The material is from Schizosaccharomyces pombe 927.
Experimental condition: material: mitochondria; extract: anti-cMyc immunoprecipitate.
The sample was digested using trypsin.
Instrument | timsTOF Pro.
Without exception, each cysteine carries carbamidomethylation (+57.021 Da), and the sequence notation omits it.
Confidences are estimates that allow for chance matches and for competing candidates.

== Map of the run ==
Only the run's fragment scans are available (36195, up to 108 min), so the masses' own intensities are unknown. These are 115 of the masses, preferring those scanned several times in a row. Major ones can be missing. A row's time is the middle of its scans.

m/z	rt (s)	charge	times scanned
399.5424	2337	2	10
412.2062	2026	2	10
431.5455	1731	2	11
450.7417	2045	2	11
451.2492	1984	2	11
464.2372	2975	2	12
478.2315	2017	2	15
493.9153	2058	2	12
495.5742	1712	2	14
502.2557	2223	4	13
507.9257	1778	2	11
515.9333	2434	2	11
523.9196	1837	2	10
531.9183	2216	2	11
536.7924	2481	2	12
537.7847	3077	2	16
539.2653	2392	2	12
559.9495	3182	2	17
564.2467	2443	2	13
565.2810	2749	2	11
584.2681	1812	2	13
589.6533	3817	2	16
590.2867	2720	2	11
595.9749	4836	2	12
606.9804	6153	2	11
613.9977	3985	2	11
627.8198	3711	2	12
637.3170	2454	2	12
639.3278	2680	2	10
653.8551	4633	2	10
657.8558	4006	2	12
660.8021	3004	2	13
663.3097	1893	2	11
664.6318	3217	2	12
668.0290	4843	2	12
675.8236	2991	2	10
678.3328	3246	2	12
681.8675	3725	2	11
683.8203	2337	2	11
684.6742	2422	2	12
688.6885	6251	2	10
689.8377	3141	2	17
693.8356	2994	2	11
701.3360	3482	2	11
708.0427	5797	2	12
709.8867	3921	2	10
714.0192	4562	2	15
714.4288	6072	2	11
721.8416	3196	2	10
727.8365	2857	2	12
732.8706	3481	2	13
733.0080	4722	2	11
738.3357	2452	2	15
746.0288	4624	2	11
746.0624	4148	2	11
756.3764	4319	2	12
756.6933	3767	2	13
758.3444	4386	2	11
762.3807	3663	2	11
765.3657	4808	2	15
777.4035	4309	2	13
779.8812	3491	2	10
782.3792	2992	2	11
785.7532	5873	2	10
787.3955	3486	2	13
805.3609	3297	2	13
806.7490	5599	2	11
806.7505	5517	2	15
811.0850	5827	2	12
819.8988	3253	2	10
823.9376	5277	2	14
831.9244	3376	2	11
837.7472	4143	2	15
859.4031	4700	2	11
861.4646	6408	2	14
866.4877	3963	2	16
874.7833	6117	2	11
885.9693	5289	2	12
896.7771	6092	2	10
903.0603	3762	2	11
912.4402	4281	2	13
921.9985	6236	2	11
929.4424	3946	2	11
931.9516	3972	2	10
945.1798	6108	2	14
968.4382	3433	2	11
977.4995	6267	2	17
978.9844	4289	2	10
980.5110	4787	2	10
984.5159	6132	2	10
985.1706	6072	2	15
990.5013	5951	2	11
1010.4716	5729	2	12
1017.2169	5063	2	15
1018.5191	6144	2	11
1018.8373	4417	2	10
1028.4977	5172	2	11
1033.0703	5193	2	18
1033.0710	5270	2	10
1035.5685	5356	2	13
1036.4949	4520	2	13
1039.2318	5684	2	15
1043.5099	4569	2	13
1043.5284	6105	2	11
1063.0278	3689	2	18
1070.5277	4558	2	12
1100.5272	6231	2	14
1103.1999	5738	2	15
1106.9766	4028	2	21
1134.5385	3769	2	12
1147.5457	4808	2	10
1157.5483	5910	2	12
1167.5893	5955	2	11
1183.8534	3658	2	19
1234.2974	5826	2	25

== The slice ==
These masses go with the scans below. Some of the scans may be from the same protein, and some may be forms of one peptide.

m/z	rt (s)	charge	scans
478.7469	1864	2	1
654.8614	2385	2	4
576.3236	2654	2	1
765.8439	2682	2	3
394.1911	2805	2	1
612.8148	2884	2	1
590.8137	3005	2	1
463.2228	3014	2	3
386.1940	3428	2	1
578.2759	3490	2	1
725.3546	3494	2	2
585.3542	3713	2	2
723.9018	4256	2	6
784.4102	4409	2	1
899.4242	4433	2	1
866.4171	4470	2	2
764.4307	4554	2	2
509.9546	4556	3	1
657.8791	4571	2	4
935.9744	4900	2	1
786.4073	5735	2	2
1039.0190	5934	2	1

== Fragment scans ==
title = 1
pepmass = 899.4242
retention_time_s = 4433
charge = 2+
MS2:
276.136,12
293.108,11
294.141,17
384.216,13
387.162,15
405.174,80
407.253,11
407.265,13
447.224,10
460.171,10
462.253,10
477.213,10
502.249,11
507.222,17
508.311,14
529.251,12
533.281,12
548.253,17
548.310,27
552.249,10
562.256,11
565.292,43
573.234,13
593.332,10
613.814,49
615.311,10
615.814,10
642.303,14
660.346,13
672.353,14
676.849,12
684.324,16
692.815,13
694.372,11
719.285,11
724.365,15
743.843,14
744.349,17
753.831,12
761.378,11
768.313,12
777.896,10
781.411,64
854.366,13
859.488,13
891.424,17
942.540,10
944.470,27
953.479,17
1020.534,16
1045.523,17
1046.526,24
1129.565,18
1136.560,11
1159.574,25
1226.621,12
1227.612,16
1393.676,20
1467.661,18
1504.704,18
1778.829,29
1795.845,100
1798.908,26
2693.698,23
Assignments:
407.265 y3
508.311 y4
694.372 y6
781.411 y7
944.470 y8
1045.523 y9
1159.574 y10
1393.676 y12
761.378 y13^2+
405.174 b3
552.249 b4
854.366 b7
1504.704 y13-NH3
387.162 b3-H2O
Likeliest peptide: FEQFSNTYSDATFIK (prob. 0.99)
From: Thioredoxin-1 (trx1, O14463)

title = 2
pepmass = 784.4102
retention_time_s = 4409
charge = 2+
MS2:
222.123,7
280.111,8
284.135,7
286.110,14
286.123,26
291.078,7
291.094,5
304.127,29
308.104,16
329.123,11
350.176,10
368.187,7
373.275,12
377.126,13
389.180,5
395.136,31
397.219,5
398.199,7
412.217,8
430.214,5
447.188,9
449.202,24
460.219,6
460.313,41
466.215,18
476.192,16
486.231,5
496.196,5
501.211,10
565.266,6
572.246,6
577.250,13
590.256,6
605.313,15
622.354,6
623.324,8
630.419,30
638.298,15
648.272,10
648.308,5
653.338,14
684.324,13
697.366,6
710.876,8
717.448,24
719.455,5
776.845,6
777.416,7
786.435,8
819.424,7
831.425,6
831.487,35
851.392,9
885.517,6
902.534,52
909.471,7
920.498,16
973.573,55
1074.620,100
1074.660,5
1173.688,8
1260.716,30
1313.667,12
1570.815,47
Assignments:
373.275 y3
460.313 y4
630.419 y6
717.448 y7
831.487 y8
902.534 y9
973.573 y10
1074.620 y11
1173.688 y12
1260.716 y13
710.876 y14^2+
308.104 b2
395.136 b3
885.517 y9-NH3
622.354 y13-NH3^2+
377.126 b3-H2O
476.192 b4-H2O
577.250 b5-H2O
648.272 b6-H2O
280.111 a2
Likeliest peptide: FCSVTAANSGLSILK (prob. 0.99)
From: Uncharacterized membrane protein C365.16 (SPBC365.16, Q9Y7X4)

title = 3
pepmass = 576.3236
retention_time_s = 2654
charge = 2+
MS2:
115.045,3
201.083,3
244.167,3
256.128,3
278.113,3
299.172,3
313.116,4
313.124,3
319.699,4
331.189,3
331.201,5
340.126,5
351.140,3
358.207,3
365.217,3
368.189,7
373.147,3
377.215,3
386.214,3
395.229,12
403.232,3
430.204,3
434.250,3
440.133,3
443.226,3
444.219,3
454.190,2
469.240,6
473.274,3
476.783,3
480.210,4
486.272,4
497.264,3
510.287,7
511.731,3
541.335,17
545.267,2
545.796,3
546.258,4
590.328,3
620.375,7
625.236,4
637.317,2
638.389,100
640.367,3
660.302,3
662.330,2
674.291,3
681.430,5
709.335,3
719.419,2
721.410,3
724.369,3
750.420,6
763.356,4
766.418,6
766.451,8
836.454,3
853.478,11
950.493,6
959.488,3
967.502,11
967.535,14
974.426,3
Assignments:
244.167 y2
331.201 y3
541.335 y5
638.389 y6
319.699 y6^2+
766.451 y7
853.478 y8
967.535 y9
299.172 b3
620.375 y6-H2O
836.454 y8-NH3
950.493 y9-NH3
368.189 b4-H2O
395.229 int. PPLS
443.226 int. LNSQ
Likeliest peptide: ALNSQPPLSPK (prob. 0.99)
From: Uncharacterized membrane protein C365.16 (SPBC365.16, Q9Y7X4)

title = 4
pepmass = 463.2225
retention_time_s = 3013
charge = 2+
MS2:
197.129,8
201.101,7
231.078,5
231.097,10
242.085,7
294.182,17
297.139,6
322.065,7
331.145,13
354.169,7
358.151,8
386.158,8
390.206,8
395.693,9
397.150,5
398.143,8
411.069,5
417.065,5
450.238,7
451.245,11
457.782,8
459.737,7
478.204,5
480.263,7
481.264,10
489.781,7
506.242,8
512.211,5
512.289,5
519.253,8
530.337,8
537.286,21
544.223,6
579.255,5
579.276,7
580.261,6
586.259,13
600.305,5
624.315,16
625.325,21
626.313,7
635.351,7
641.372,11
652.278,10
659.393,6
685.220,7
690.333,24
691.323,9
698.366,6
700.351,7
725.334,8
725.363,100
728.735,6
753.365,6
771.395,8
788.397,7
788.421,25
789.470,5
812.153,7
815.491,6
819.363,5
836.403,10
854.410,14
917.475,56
Assignments:
294.182 y2
480.263 y3
537.286 y4
624.315 y5
725.363 y6
854.410 y7
836.403 y7-H2O
Likeliest peptide: AETSGWFK (prob. 0.99)
From: Uncharacterized membrane protein C365.16 (SPBC365.16, Q9Y7X4)

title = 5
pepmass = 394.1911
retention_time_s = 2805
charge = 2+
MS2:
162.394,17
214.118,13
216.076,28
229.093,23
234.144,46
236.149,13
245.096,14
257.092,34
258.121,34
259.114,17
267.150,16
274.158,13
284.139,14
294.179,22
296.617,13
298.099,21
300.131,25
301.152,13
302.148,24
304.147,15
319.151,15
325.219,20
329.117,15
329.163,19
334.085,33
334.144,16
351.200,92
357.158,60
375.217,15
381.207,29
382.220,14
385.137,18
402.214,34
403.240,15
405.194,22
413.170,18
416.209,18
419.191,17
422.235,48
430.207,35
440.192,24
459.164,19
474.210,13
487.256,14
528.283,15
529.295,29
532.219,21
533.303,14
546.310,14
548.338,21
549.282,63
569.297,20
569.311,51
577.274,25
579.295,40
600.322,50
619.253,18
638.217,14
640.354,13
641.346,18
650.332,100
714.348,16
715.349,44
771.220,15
Assignments:
294.179 y2
351.200 y3
422.235 y4
569.311 y5
640.354 y6
302.148 b3-CH4SO
430.207 b5-CH4SO
577.274 b6-CH4SO
Likeliest peptide: M[Oxidation]AFAGFK (prob. 0.90)
From: Cytochrome c (cyc1, P00046)

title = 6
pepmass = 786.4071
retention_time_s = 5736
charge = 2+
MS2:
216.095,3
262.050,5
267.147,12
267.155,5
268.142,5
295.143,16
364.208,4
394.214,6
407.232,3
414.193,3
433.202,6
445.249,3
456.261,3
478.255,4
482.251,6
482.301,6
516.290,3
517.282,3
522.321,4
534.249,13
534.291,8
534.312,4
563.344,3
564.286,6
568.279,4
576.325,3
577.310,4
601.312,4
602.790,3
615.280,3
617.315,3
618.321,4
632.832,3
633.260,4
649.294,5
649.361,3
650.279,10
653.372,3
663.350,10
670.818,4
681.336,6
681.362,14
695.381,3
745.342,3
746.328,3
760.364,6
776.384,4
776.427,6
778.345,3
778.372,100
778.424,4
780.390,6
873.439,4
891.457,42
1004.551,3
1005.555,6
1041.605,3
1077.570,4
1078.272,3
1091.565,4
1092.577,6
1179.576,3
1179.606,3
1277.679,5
Assignments:
433.202 y4
534.249 y5
778.372 y7
891.457 y8
1004.551 y9
1091.565 y10
1277.679 y12
295.143 b2
394.214 b3
568.279 b5
681.362 b6
760.364 y7-H2O
873.439 y8-H2O
663.350 b6-H2O
776.427 b7-H2O
267.147 a2
Likeliest peptide: FFVSSLIPFTDGNK (prob. 0.99)
From: Large ribosomal subunit protein uL5m (mrpl7, O14337)

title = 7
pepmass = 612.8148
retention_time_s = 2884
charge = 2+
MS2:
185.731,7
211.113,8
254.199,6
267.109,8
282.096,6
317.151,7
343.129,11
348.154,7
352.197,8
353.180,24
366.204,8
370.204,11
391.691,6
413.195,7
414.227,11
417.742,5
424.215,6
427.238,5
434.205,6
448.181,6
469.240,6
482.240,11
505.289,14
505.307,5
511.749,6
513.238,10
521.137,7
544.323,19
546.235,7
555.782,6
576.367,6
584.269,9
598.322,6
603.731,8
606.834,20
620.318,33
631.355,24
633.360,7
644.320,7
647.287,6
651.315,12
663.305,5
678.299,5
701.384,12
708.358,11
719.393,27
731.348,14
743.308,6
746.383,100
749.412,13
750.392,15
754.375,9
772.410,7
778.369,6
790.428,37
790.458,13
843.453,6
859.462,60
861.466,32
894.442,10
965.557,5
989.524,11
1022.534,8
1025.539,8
Assignments:
544.323 y4
631.355 y5
746.383 y6
859.462 y7
1022.534 y8
348.154 b3-H2O
663.305 b6-H2O
Likeliest peptide: TTYLDSLQQR (prob. 0.99)
From: Uncharacterized membrane protein C365.16 (SPBC365.16, Q9Y7X4)

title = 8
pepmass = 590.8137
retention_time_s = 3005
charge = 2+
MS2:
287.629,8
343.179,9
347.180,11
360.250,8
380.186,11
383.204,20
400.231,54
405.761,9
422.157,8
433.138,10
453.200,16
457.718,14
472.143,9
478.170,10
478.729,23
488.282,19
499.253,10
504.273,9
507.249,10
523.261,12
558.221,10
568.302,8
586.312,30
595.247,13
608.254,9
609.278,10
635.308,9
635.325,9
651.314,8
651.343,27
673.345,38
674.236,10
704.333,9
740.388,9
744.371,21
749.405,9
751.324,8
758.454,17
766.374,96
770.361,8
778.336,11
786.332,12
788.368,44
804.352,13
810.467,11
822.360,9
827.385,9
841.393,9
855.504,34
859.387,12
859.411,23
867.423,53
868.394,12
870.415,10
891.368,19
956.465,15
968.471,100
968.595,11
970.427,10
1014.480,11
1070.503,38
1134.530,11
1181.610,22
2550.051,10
Assignments:
488.282 y4
651.343 y5
766.374 y6
867.423 y7
968.471 y8
Likeliest peptide: VLTTDYNNLK (prob. 0.99)
From: 1,3-beta-glucanosyltransferase gas2 (gas2, Q9USU5)

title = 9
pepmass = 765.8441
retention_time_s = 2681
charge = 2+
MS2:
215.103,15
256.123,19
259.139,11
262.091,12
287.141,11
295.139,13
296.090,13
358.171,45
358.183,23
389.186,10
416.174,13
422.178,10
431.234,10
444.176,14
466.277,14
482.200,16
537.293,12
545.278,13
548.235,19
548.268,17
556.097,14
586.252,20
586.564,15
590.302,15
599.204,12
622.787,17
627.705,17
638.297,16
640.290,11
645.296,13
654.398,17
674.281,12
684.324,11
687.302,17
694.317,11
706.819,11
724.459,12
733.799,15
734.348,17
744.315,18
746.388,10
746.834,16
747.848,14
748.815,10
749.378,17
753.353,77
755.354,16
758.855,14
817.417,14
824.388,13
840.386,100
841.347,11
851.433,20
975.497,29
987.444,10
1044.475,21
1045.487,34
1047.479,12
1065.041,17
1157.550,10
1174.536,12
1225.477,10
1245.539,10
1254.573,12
Assignments:
753.353 y6
840.386 y7
987.444 y8
1044.475 y9
622.787 y11^2+
358.171 b4
674.281 b7-NH3
259.139 a3
Likeliest peptide: TGQAEGFSYTEANR (prob. 0.90)
From: Cytochrome c (cyc1, P00046)

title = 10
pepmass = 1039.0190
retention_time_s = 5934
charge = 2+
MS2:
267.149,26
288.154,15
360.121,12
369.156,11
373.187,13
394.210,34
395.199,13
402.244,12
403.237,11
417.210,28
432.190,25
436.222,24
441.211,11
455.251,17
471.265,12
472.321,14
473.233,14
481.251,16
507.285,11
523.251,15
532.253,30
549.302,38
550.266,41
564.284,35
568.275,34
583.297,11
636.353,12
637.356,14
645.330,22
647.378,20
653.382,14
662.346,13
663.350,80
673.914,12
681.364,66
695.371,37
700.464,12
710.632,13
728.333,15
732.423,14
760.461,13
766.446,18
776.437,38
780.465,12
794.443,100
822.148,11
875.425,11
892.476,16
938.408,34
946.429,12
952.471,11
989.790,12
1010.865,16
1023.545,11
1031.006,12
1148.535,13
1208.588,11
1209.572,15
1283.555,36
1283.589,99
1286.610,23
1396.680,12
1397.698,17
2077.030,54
Relative to scan 6, this peptide measures about 505.22 Da heavier. The peaks in common include scan 6's b3, b5 and b6. Shifted by that mass: that scan's y4 to 938.408 (y9 here), y7 to 1283.589 (y12 here), y8 to 1396.680 (y13 here).
Assignments:
395.199 y4
938.408 y9
1283.589 y12
1396.680 y13
394.210 b3
481.251 b4
568.275 b5
681.364 b6
794.443 b7
550.266 b5-H2O
663.350 b6-H2O
776.437 b7-H2O
267.149 a2
766.446 a7
2077.030 precursor
288.154 int. SSL
Likeliest peptide: FFVSSLIPFTDGNKEGYVG (prob. 0.90)
From: Large ribosomal subunit protein uL5m (mrpl7, O14337)

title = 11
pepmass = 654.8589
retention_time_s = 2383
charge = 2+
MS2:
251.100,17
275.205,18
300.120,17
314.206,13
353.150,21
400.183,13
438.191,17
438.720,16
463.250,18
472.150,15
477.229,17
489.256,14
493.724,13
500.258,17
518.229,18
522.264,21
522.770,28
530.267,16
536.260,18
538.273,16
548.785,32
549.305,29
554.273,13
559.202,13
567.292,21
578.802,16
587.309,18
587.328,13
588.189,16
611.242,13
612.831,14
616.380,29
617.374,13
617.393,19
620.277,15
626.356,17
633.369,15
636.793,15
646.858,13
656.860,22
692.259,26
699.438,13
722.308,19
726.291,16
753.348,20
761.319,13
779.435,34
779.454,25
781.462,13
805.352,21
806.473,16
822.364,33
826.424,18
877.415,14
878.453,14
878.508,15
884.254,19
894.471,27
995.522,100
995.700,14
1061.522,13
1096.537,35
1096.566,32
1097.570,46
Compared with scan 8, the neutral mass is about 128.09 Da heavier. Moved by the same mass: that scan's y4 to 616.380 (y5 here), y5 to 779.435 (y6 here), y6 to 894.471 (y7 here), y7 to 995.522 (y8 here), y8 to 1096.566 (y9 here).
Assignments:
275.205 y2
616.380 y5
779.435 y6
894.471 y7
995.522 y8
1096.566 y9
548.785 y9^2+
314.206 b3
489.256 y8-H2O^2+
Likeliest peptide: VLTTDYNNLKK (prob. 0.99)
From: 1,3-beta-glucanosyltransferase gas2 (gas2, Q9USU5)

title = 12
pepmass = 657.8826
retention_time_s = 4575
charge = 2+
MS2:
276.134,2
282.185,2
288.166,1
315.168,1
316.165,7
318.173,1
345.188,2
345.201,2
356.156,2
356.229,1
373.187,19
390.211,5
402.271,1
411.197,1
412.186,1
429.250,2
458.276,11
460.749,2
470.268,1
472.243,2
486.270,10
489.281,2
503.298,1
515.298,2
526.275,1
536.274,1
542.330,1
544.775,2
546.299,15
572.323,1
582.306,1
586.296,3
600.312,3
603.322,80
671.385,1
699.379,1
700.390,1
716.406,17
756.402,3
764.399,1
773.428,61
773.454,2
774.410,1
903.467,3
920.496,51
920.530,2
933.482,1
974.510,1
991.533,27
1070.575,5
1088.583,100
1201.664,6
Assignments:
390.211 y3
489.281 y4
546.299 y5
603.322 y6
716.406 y7
773.428 y8
920.496 y9
460.749 y9^2+
991.533 y10
1088.583 y11
1201.664 y12
542.330 b5
373.187 y3-NH3
586.296 y6-NH3
699.379 y7-NH3
756.402 y8-NH3
903.467 y9-NH3
974.510 y10-NH3
1070.575 y11-H2O
276.134 int. AFG
315.168 int. VTN
316.165 int. PAF
429.250 int. LPAF
486.270 int. PAFGI
Likeliest peptide: ILPAFGIGGVTNR (prob. 0.99)
From: Uncharacterized membrane protein C365.16 (SPBC365.16, Q9Y7X4)

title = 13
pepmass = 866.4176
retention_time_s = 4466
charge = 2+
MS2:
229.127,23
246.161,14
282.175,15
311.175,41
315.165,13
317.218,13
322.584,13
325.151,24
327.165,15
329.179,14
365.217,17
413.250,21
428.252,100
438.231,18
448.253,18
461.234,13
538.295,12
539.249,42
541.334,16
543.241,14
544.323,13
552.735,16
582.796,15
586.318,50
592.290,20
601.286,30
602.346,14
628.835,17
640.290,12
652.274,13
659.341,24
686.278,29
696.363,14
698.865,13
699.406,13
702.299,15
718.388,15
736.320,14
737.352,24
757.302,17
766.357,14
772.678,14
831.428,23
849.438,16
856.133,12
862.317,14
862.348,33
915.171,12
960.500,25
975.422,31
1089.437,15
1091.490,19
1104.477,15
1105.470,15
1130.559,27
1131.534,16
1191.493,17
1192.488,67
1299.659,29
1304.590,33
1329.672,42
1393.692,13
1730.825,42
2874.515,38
Assignments:
539.249 y4
702.299 y5
862.348 y6
975.422 y7
1104.477 y8
552.735 y8^2+
1191.493 y9
1304.590 y10
766.357 y12^2+
329.179 b3
428.252 b4
541.334 b5
311.175 b3-H2O
315.165 int. SQV
Likeliest peptide: ISQVLSELCYYDNK (prob. 0.99)
From: 1,3-beta-glucanosyltransferase gas2 (gas2, Q9USU5)

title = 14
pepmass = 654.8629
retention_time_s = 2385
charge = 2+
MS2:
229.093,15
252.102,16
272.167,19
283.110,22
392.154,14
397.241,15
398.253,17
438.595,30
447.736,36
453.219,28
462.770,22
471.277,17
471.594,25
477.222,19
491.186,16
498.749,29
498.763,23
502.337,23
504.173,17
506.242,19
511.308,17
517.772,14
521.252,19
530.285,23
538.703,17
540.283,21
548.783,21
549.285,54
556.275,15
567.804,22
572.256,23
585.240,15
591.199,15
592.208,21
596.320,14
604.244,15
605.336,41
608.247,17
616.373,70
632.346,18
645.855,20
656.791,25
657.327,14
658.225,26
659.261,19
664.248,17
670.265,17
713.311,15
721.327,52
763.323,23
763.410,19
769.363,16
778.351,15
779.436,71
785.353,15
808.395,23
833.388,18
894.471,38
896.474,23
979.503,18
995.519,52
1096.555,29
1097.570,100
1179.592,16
Same precursor as scan 11 and at about the same time. Recurring here: that scan's y5, y6, y7, y8, y9 and y9^2+.
Assignments:
502.337 y4
616.373 y5
779.436 y6
894.471 y7
447.736 y7^2+
995.519 y8
1096.555 y9
548.783 y9^2+
605.336 y10^2+
530.285 b5
596.320 y10-H2O^2+
397.241 b4-H2O
645.855 precursor-H2O^2+
392.154 int. YNN
Likeliest peptide: VLTTDYNNLKK (prob. 0.99)
From: 1,3-beta-glucanosyltransferase gas2 (gas2, Q9USU5)

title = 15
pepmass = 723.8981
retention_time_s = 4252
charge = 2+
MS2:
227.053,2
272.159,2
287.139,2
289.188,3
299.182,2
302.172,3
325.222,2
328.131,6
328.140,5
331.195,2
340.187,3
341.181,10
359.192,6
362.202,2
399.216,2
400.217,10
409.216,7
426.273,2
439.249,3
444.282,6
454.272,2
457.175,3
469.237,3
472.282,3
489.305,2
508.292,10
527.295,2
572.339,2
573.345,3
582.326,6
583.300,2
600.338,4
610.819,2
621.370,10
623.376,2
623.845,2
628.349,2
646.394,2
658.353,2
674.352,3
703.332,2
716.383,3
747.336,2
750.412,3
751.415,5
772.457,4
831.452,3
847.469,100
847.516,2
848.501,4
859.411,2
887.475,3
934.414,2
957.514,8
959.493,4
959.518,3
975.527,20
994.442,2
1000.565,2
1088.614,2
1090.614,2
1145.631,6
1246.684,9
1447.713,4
Assignments:
409.216 y3
508.292 y4
621.370 y5
750.412 y6
847.469 y7
975.527 y8
1088.614 y9
1145.631 y10
1246.684 y11
623.845 y11^2+
302.172 b3
359.192 b4
472.282 b5
600.338 b6
957.514 y8-H2O
341.181 b4-H2O
454.272 b5-H2O
582.326 b6-H2O
583.300 b6-NH3
444.282 a5
572.339 a6
272.159 int. ITG
340.187 int. PEI
400.217 int. TGLQ
Likeliest peptide: SITGLQPEIVYAR (prob. 0.99)
From: Large ribosomal subunit protein uL5m (mrpl7, O14337)

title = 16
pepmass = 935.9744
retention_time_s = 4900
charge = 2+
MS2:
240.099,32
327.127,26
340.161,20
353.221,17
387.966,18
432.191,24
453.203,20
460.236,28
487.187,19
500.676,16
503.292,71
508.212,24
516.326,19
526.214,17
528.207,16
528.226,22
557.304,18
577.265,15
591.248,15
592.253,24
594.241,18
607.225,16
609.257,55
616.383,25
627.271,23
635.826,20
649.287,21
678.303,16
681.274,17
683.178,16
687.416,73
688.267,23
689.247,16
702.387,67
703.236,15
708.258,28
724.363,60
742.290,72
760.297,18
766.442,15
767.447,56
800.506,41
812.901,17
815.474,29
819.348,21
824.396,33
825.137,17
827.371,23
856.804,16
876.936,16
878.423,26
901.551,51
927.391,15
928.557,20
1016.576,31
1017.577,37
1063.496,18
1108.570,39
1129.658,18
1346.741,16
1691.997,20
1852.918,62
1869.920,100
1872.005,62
Assignments:
503.292 y4
616.383 y5
687.416 y6
800.506 y7
901.551 y8
1016.576 y9
1129.658 y10
526.214 b5
627.271 b6
742.290 b7
876.936 y16-NH3^2+
508.212 b5-H2O
609.257 b6-H2O
1017.577 y9 M+1
Likeliest peptide: TSSSYTDIDTLAINTIR (prob. 0.99)
From: Probable transketolase (SPBC2G5.05, Q9URM2)

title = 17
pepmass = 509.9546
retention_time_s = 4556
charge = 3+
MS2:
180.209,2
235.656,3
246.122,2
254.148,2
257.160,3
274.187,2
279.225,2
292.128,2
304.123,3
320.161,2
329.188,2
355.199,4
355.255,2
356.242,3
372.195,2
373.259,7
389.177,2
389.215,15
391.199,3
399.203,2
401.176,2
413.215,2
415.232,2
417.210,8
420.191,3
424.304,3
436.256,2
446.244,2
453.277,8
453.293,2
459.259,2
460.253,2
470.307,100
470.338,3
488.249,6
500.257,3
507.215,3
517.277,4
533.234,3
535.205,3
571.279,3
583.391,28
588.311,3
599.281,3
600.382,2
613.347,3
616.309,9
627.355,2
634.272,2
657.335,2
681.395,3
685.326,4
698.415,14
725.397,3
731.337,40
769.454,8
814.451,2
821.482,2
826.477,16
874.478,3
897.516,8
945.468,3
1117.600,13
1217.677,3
Assignments:
274.187 y2
373.259 y3
470.307 y4
235.656 y4^2+
583.391 y5
698.415 y6
769.454 y7
826.477 y8
897.516 y9
1117.600 y11
945.468 b10
257.160 y2-NH3
453.277 y4-NH3
681.395 y6-NH3
254.148 int. PVG
292.128 int. GYA
320.161 int. VGY
391.199 int. VGYA
417.210 int. PVGY
488.249 int. PVGYA
Likeliest peptide: TIPVGYAGADIPVVR (prob. 0.99)
From: 1,3-beta-glucanosyltransferase gas2 (gas2, Q9USU5)

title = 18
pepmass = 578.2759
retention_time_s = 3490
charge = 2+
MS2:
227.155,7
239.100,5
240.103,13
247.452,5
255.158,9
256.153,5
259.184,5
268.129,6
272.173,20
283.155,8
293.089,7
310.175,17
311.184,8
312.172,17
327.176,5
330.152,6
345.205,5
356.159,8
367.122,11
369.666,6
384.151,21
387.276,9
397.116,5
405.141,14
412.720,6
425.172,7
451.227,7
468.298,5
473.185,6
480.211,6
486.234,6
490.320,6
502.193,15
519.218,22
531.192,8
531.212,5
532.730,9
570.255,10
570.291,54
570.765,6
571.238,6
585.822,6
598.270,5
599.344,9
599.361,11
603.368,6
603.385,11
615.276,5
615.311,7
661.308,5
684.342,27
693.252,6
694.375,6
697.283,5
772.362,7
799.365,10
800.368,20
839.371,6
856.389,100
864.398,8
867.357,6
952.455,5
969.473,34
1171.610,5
Assignments:
310.175 y2
570.291 y4
684.342 y5
799.365 y6
856.389 y7
969.473 y8
839.371 y7-NH3
952.455 y8-NH3
272.173 a2
384.151 int. GDNP
Likeliest peptide: WIGDNPYYK (prob. 0.99)
From: Large ribosomal subunit protein uL5m (mrpl7, O14337)

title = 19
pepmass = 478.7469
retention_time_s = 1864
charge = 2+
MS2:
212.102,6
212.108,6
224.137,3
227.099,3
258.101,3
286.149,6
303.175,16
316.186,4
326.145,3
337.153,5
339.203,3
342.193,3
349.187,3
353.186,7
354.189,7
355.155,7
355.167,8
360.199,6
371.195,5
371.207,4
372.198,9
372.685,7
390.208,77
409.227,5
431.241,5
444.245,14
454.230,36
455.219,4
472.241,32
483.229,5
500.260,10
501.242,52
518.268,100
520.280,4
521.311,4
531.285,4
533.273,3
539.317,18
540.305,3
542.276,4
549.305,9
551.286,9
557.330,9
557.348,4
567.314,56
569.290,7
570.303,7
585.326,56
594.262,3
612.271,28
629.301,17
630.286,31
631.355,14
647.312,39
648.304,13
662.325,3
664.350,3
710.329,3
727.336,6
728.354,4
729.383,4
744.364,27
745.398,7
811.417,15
Assignments:
360.199 y3
431.241 y4
518.268 y5
631.355 y6
745.398 y7
212.102 b3
326.145 b4
500.260 y5-H2O
501.242 y5-NH3
Likeliest peptide: GGPNISAANR (prob. 0.75)
From: Uncharacterized membrane protein C365.16 (SPBC365.16, Q9Y7X4), if the peptide is right

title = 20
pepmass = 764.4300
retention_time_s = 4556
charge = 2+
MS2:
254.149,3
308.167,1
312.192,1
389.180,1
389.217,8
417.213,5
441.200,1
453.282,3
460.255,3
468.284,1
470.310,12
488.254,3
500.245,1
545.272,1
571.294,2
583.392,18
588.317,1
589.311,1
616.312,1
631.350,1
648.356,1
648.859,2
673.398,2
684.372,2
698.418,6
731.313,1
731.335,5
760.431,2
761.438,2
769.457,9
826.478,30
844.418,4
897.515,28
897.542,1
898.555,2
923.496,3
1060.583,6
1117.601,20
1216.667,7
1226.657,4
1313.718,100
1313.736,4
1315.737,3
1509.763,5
Same neutral mass as scan 17, at another charge and at about the same time. The peaks in common include that scan's y4, y5, y6, y7, y8, y9 and y11.
Assignments:
470.310 y4
583.392 y5
698.418 y6
769.457 y7
826.478 y8
897.515 y9
1060.583 y10
1117.601 y11
1216.667 y12
1313.718 y13
312.192 b3
468.284 b5
631.350 b6
453.282 y4-NH3
648.356 y13-H2O^2+
684.372 b7-H2O
254.149 int. PVG
417.213 int. PVGY
488.254 int. PVGYA
545.272 int. PVGYAG
648.859 y13-H2O^2+ M+1
Likeliest peptide: TIPVGYAGADIPVVR (prob. 0.99)
From: 1,3-beta-glucanosyltransferase gas2 (gas2, Q9USU5)

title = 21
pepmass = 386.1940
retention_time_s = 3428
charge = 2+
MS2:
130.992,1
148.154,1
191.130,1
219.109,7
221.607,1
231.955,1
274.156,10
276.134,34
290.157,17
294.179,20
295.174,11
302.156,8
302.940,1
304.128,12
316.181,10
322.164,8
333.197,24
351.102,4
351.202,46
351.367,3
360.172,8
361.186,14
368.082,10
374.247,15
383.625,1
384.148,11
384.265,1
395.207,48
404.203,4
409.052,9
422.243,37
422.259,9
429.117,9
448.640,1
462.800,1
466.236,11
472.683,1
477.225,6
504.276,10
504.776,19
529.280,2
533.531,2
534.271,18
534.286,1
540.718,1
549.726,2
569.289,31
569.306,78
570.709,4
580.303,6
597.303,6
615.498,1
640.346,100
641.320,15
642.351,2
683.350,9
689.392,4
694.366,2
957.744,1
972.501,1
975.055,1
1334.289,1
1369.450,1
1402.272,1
Against scan 5, the neutral mass is about 15.99 Da lighter. Shared peaks include scan 5's y2, y3, y4, y5 and y6.
Assignments:
294.179 y2
351.202 y3
422.243 y4
569.306 y5
640.346 y6
322.164 a3
276.134 int. FAG
Likeliest peptide: MAFAGFK (prob. 0.99)
From: Cytochrome c (cyc1, P00046)

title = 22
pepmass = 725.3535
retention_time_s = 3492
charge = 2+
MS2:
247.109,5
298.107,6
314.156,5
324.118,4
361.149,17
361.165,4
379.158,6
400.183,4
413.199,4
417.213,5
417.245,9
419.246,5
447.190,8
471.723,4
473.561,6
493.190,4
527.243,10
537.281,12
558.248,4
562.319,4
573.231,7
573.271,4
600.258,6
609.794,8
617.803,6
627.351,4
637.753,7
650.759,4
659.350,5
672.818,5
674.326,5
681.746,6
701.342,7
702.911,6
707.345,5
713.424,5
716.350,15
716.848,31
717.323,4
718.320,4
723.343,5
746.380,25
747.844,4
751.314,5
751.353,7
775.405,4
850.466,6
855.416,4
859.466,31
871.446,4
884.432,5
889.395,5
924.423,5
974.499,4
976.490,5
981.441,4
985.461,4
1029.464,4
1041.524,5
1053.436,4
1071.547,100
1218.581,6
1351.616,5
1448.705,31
Assignments:
417.245 y3
659.350 y5
746.380 y6
859.466 y7
974.499 y8
1071.547 y9
617.803 y10^2+
379.158 b3
361.149 b3-H2O
573.231 b5-H2O
716.350 precursor-H2O^2+
716.848 precursor-NH3^2+
Likeliest peptide: QSYPDLSNQLER (prob. 0.99)
From: Probable transketolase (SPBC2G5.05, Q9URM2)

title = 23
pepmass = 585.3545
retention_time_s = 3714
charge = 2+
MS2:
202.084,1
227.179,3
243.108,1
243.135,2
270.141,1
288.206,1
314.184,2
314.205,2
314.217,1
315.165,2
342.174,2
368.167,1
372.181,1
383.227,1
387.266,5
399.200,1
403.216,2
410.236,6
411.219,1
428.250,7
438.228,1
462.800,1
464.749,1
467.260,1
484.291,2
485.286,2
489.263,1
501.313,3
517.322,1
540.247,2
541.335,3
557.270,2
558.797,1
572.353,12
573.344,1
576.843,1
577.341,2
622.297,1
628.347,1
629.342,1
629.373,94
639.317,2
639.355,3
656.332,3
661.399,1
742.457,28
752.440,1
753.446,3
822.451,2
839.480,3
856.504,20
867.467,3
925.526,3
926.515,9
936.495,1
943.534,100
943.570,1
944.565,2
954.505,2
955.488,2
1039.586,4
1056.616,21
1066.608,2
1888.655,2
Assignments:
288.206 y2
387.266 y3
501.313 y4
572.353 y5
629.373 y6
742.457 y7
856.504 y8
943.534 y9
1056.616 y10
227.179 b2
314.205 b3
428.250 b4
541.335 b5
484.291 y4-NH3
839.480 y8-NH3
925.526 y9-H2O
926.515 y9-NH3
1039.586 y10-NH3
410.236 b4-H2O
411.219 b4-NH3
576.843 precursor-NH3^2+
202.084 int. SN
243.108 int. GAN
315.165 int. ISN
Likeliest peptide: IISNLGANVIR (prob. 0.99)
From: 1,3-beta-glucanosyltransferase gas2 (gas2, Q9USU5)

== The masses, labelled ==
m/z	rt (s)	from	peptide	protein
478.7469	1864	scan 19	GGPNISAANR (uncertain)	SPBC365.16, if the peptide is right
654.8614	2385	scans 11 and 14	VLTTDYNNLKK	gas2
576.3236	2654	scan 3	ALNSQPPLSPK	SPBC365.16
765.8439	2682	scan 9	TGQAEGFSYTEANR	cyc1
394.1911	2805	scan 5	M[Oxidation]AFAGFK	cyc1
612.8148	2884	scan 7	TTYLDSLQQR	SPBC365.16
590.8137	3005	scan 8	VLTTDYNNLK	gas2
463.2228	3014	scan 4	AETSGWFK	SPBC365.16
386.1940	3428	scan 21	MAFAGFK	cyc1
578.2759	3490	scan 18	WIGDNPYYK	mrpl7
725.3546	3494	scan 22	QSYPDLSNQLER	SPBC2G5.05
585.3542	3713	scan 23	IISNLGANVIR	gas2
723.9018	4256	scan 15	SITGLQPEIVYAR	mrpl7
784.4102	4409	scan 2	FCSVTAANSGLSILK	SPBC365.16
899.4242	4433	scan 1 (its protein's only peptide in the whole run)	FEQFSNTYSDATFIK	trx1 (rests on one peptide)
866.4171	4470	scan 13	ISQVLSELCYYDNK	gas2
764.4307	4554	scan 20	TIPVGYAGADIPVVR	gas2
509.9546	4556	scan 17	TIPVGYAGADIPVVR	gas2
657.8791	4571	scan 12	ILPAFGIGGVTNR	SPBC365.16
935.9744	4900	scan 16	TSSSYTDIDTLAINTIR	SPBC2G5.05
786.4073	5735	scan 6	FFVSSLIPFTDGNK	mrpl7
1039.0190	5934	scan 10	FFVSSLIPFTDGNKEGYVG	mrpl7

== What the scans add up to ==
- Scans 2, 3, 4, 7 and 12: 5 peptides of Uncharacterized membrane protein C365.16 (SPBC365.16, Q9Y7X4). These scans cover residues 2-12, 113-135, 242-254 and 258-267 of its 277 residues. Scan 19 may belong here too.
- Scans 5, 9 and 21: 2 peptides of Cytochrome c (cyc1, P00046). These scans cover residues 45-58 and 85-91 of its 109 residues.
- Scans 6, 10, 15 and 18: 4 peptides of Large ribosomal subunit protein uL5m (mrpl7, O14337). These scans cover residues 91-99, 155-167 and 269-287 of its 287 residues.
- Scans 8, 11, 13, 14, 17, 20 and 23: 5 peptides of 1,3-beta-glucanosyltransferase gas2 (gas2, Q9USU5). These scans cover residues 75-85, 188-202, 316-326 and 394-407 of its 459 residues.
- Scans 16 and 22: 2 peptides of Probable transketolase (SPBC2G5.05, Q9URM2). These scans cover residues 2-18 and 325-336 of its 685 residues.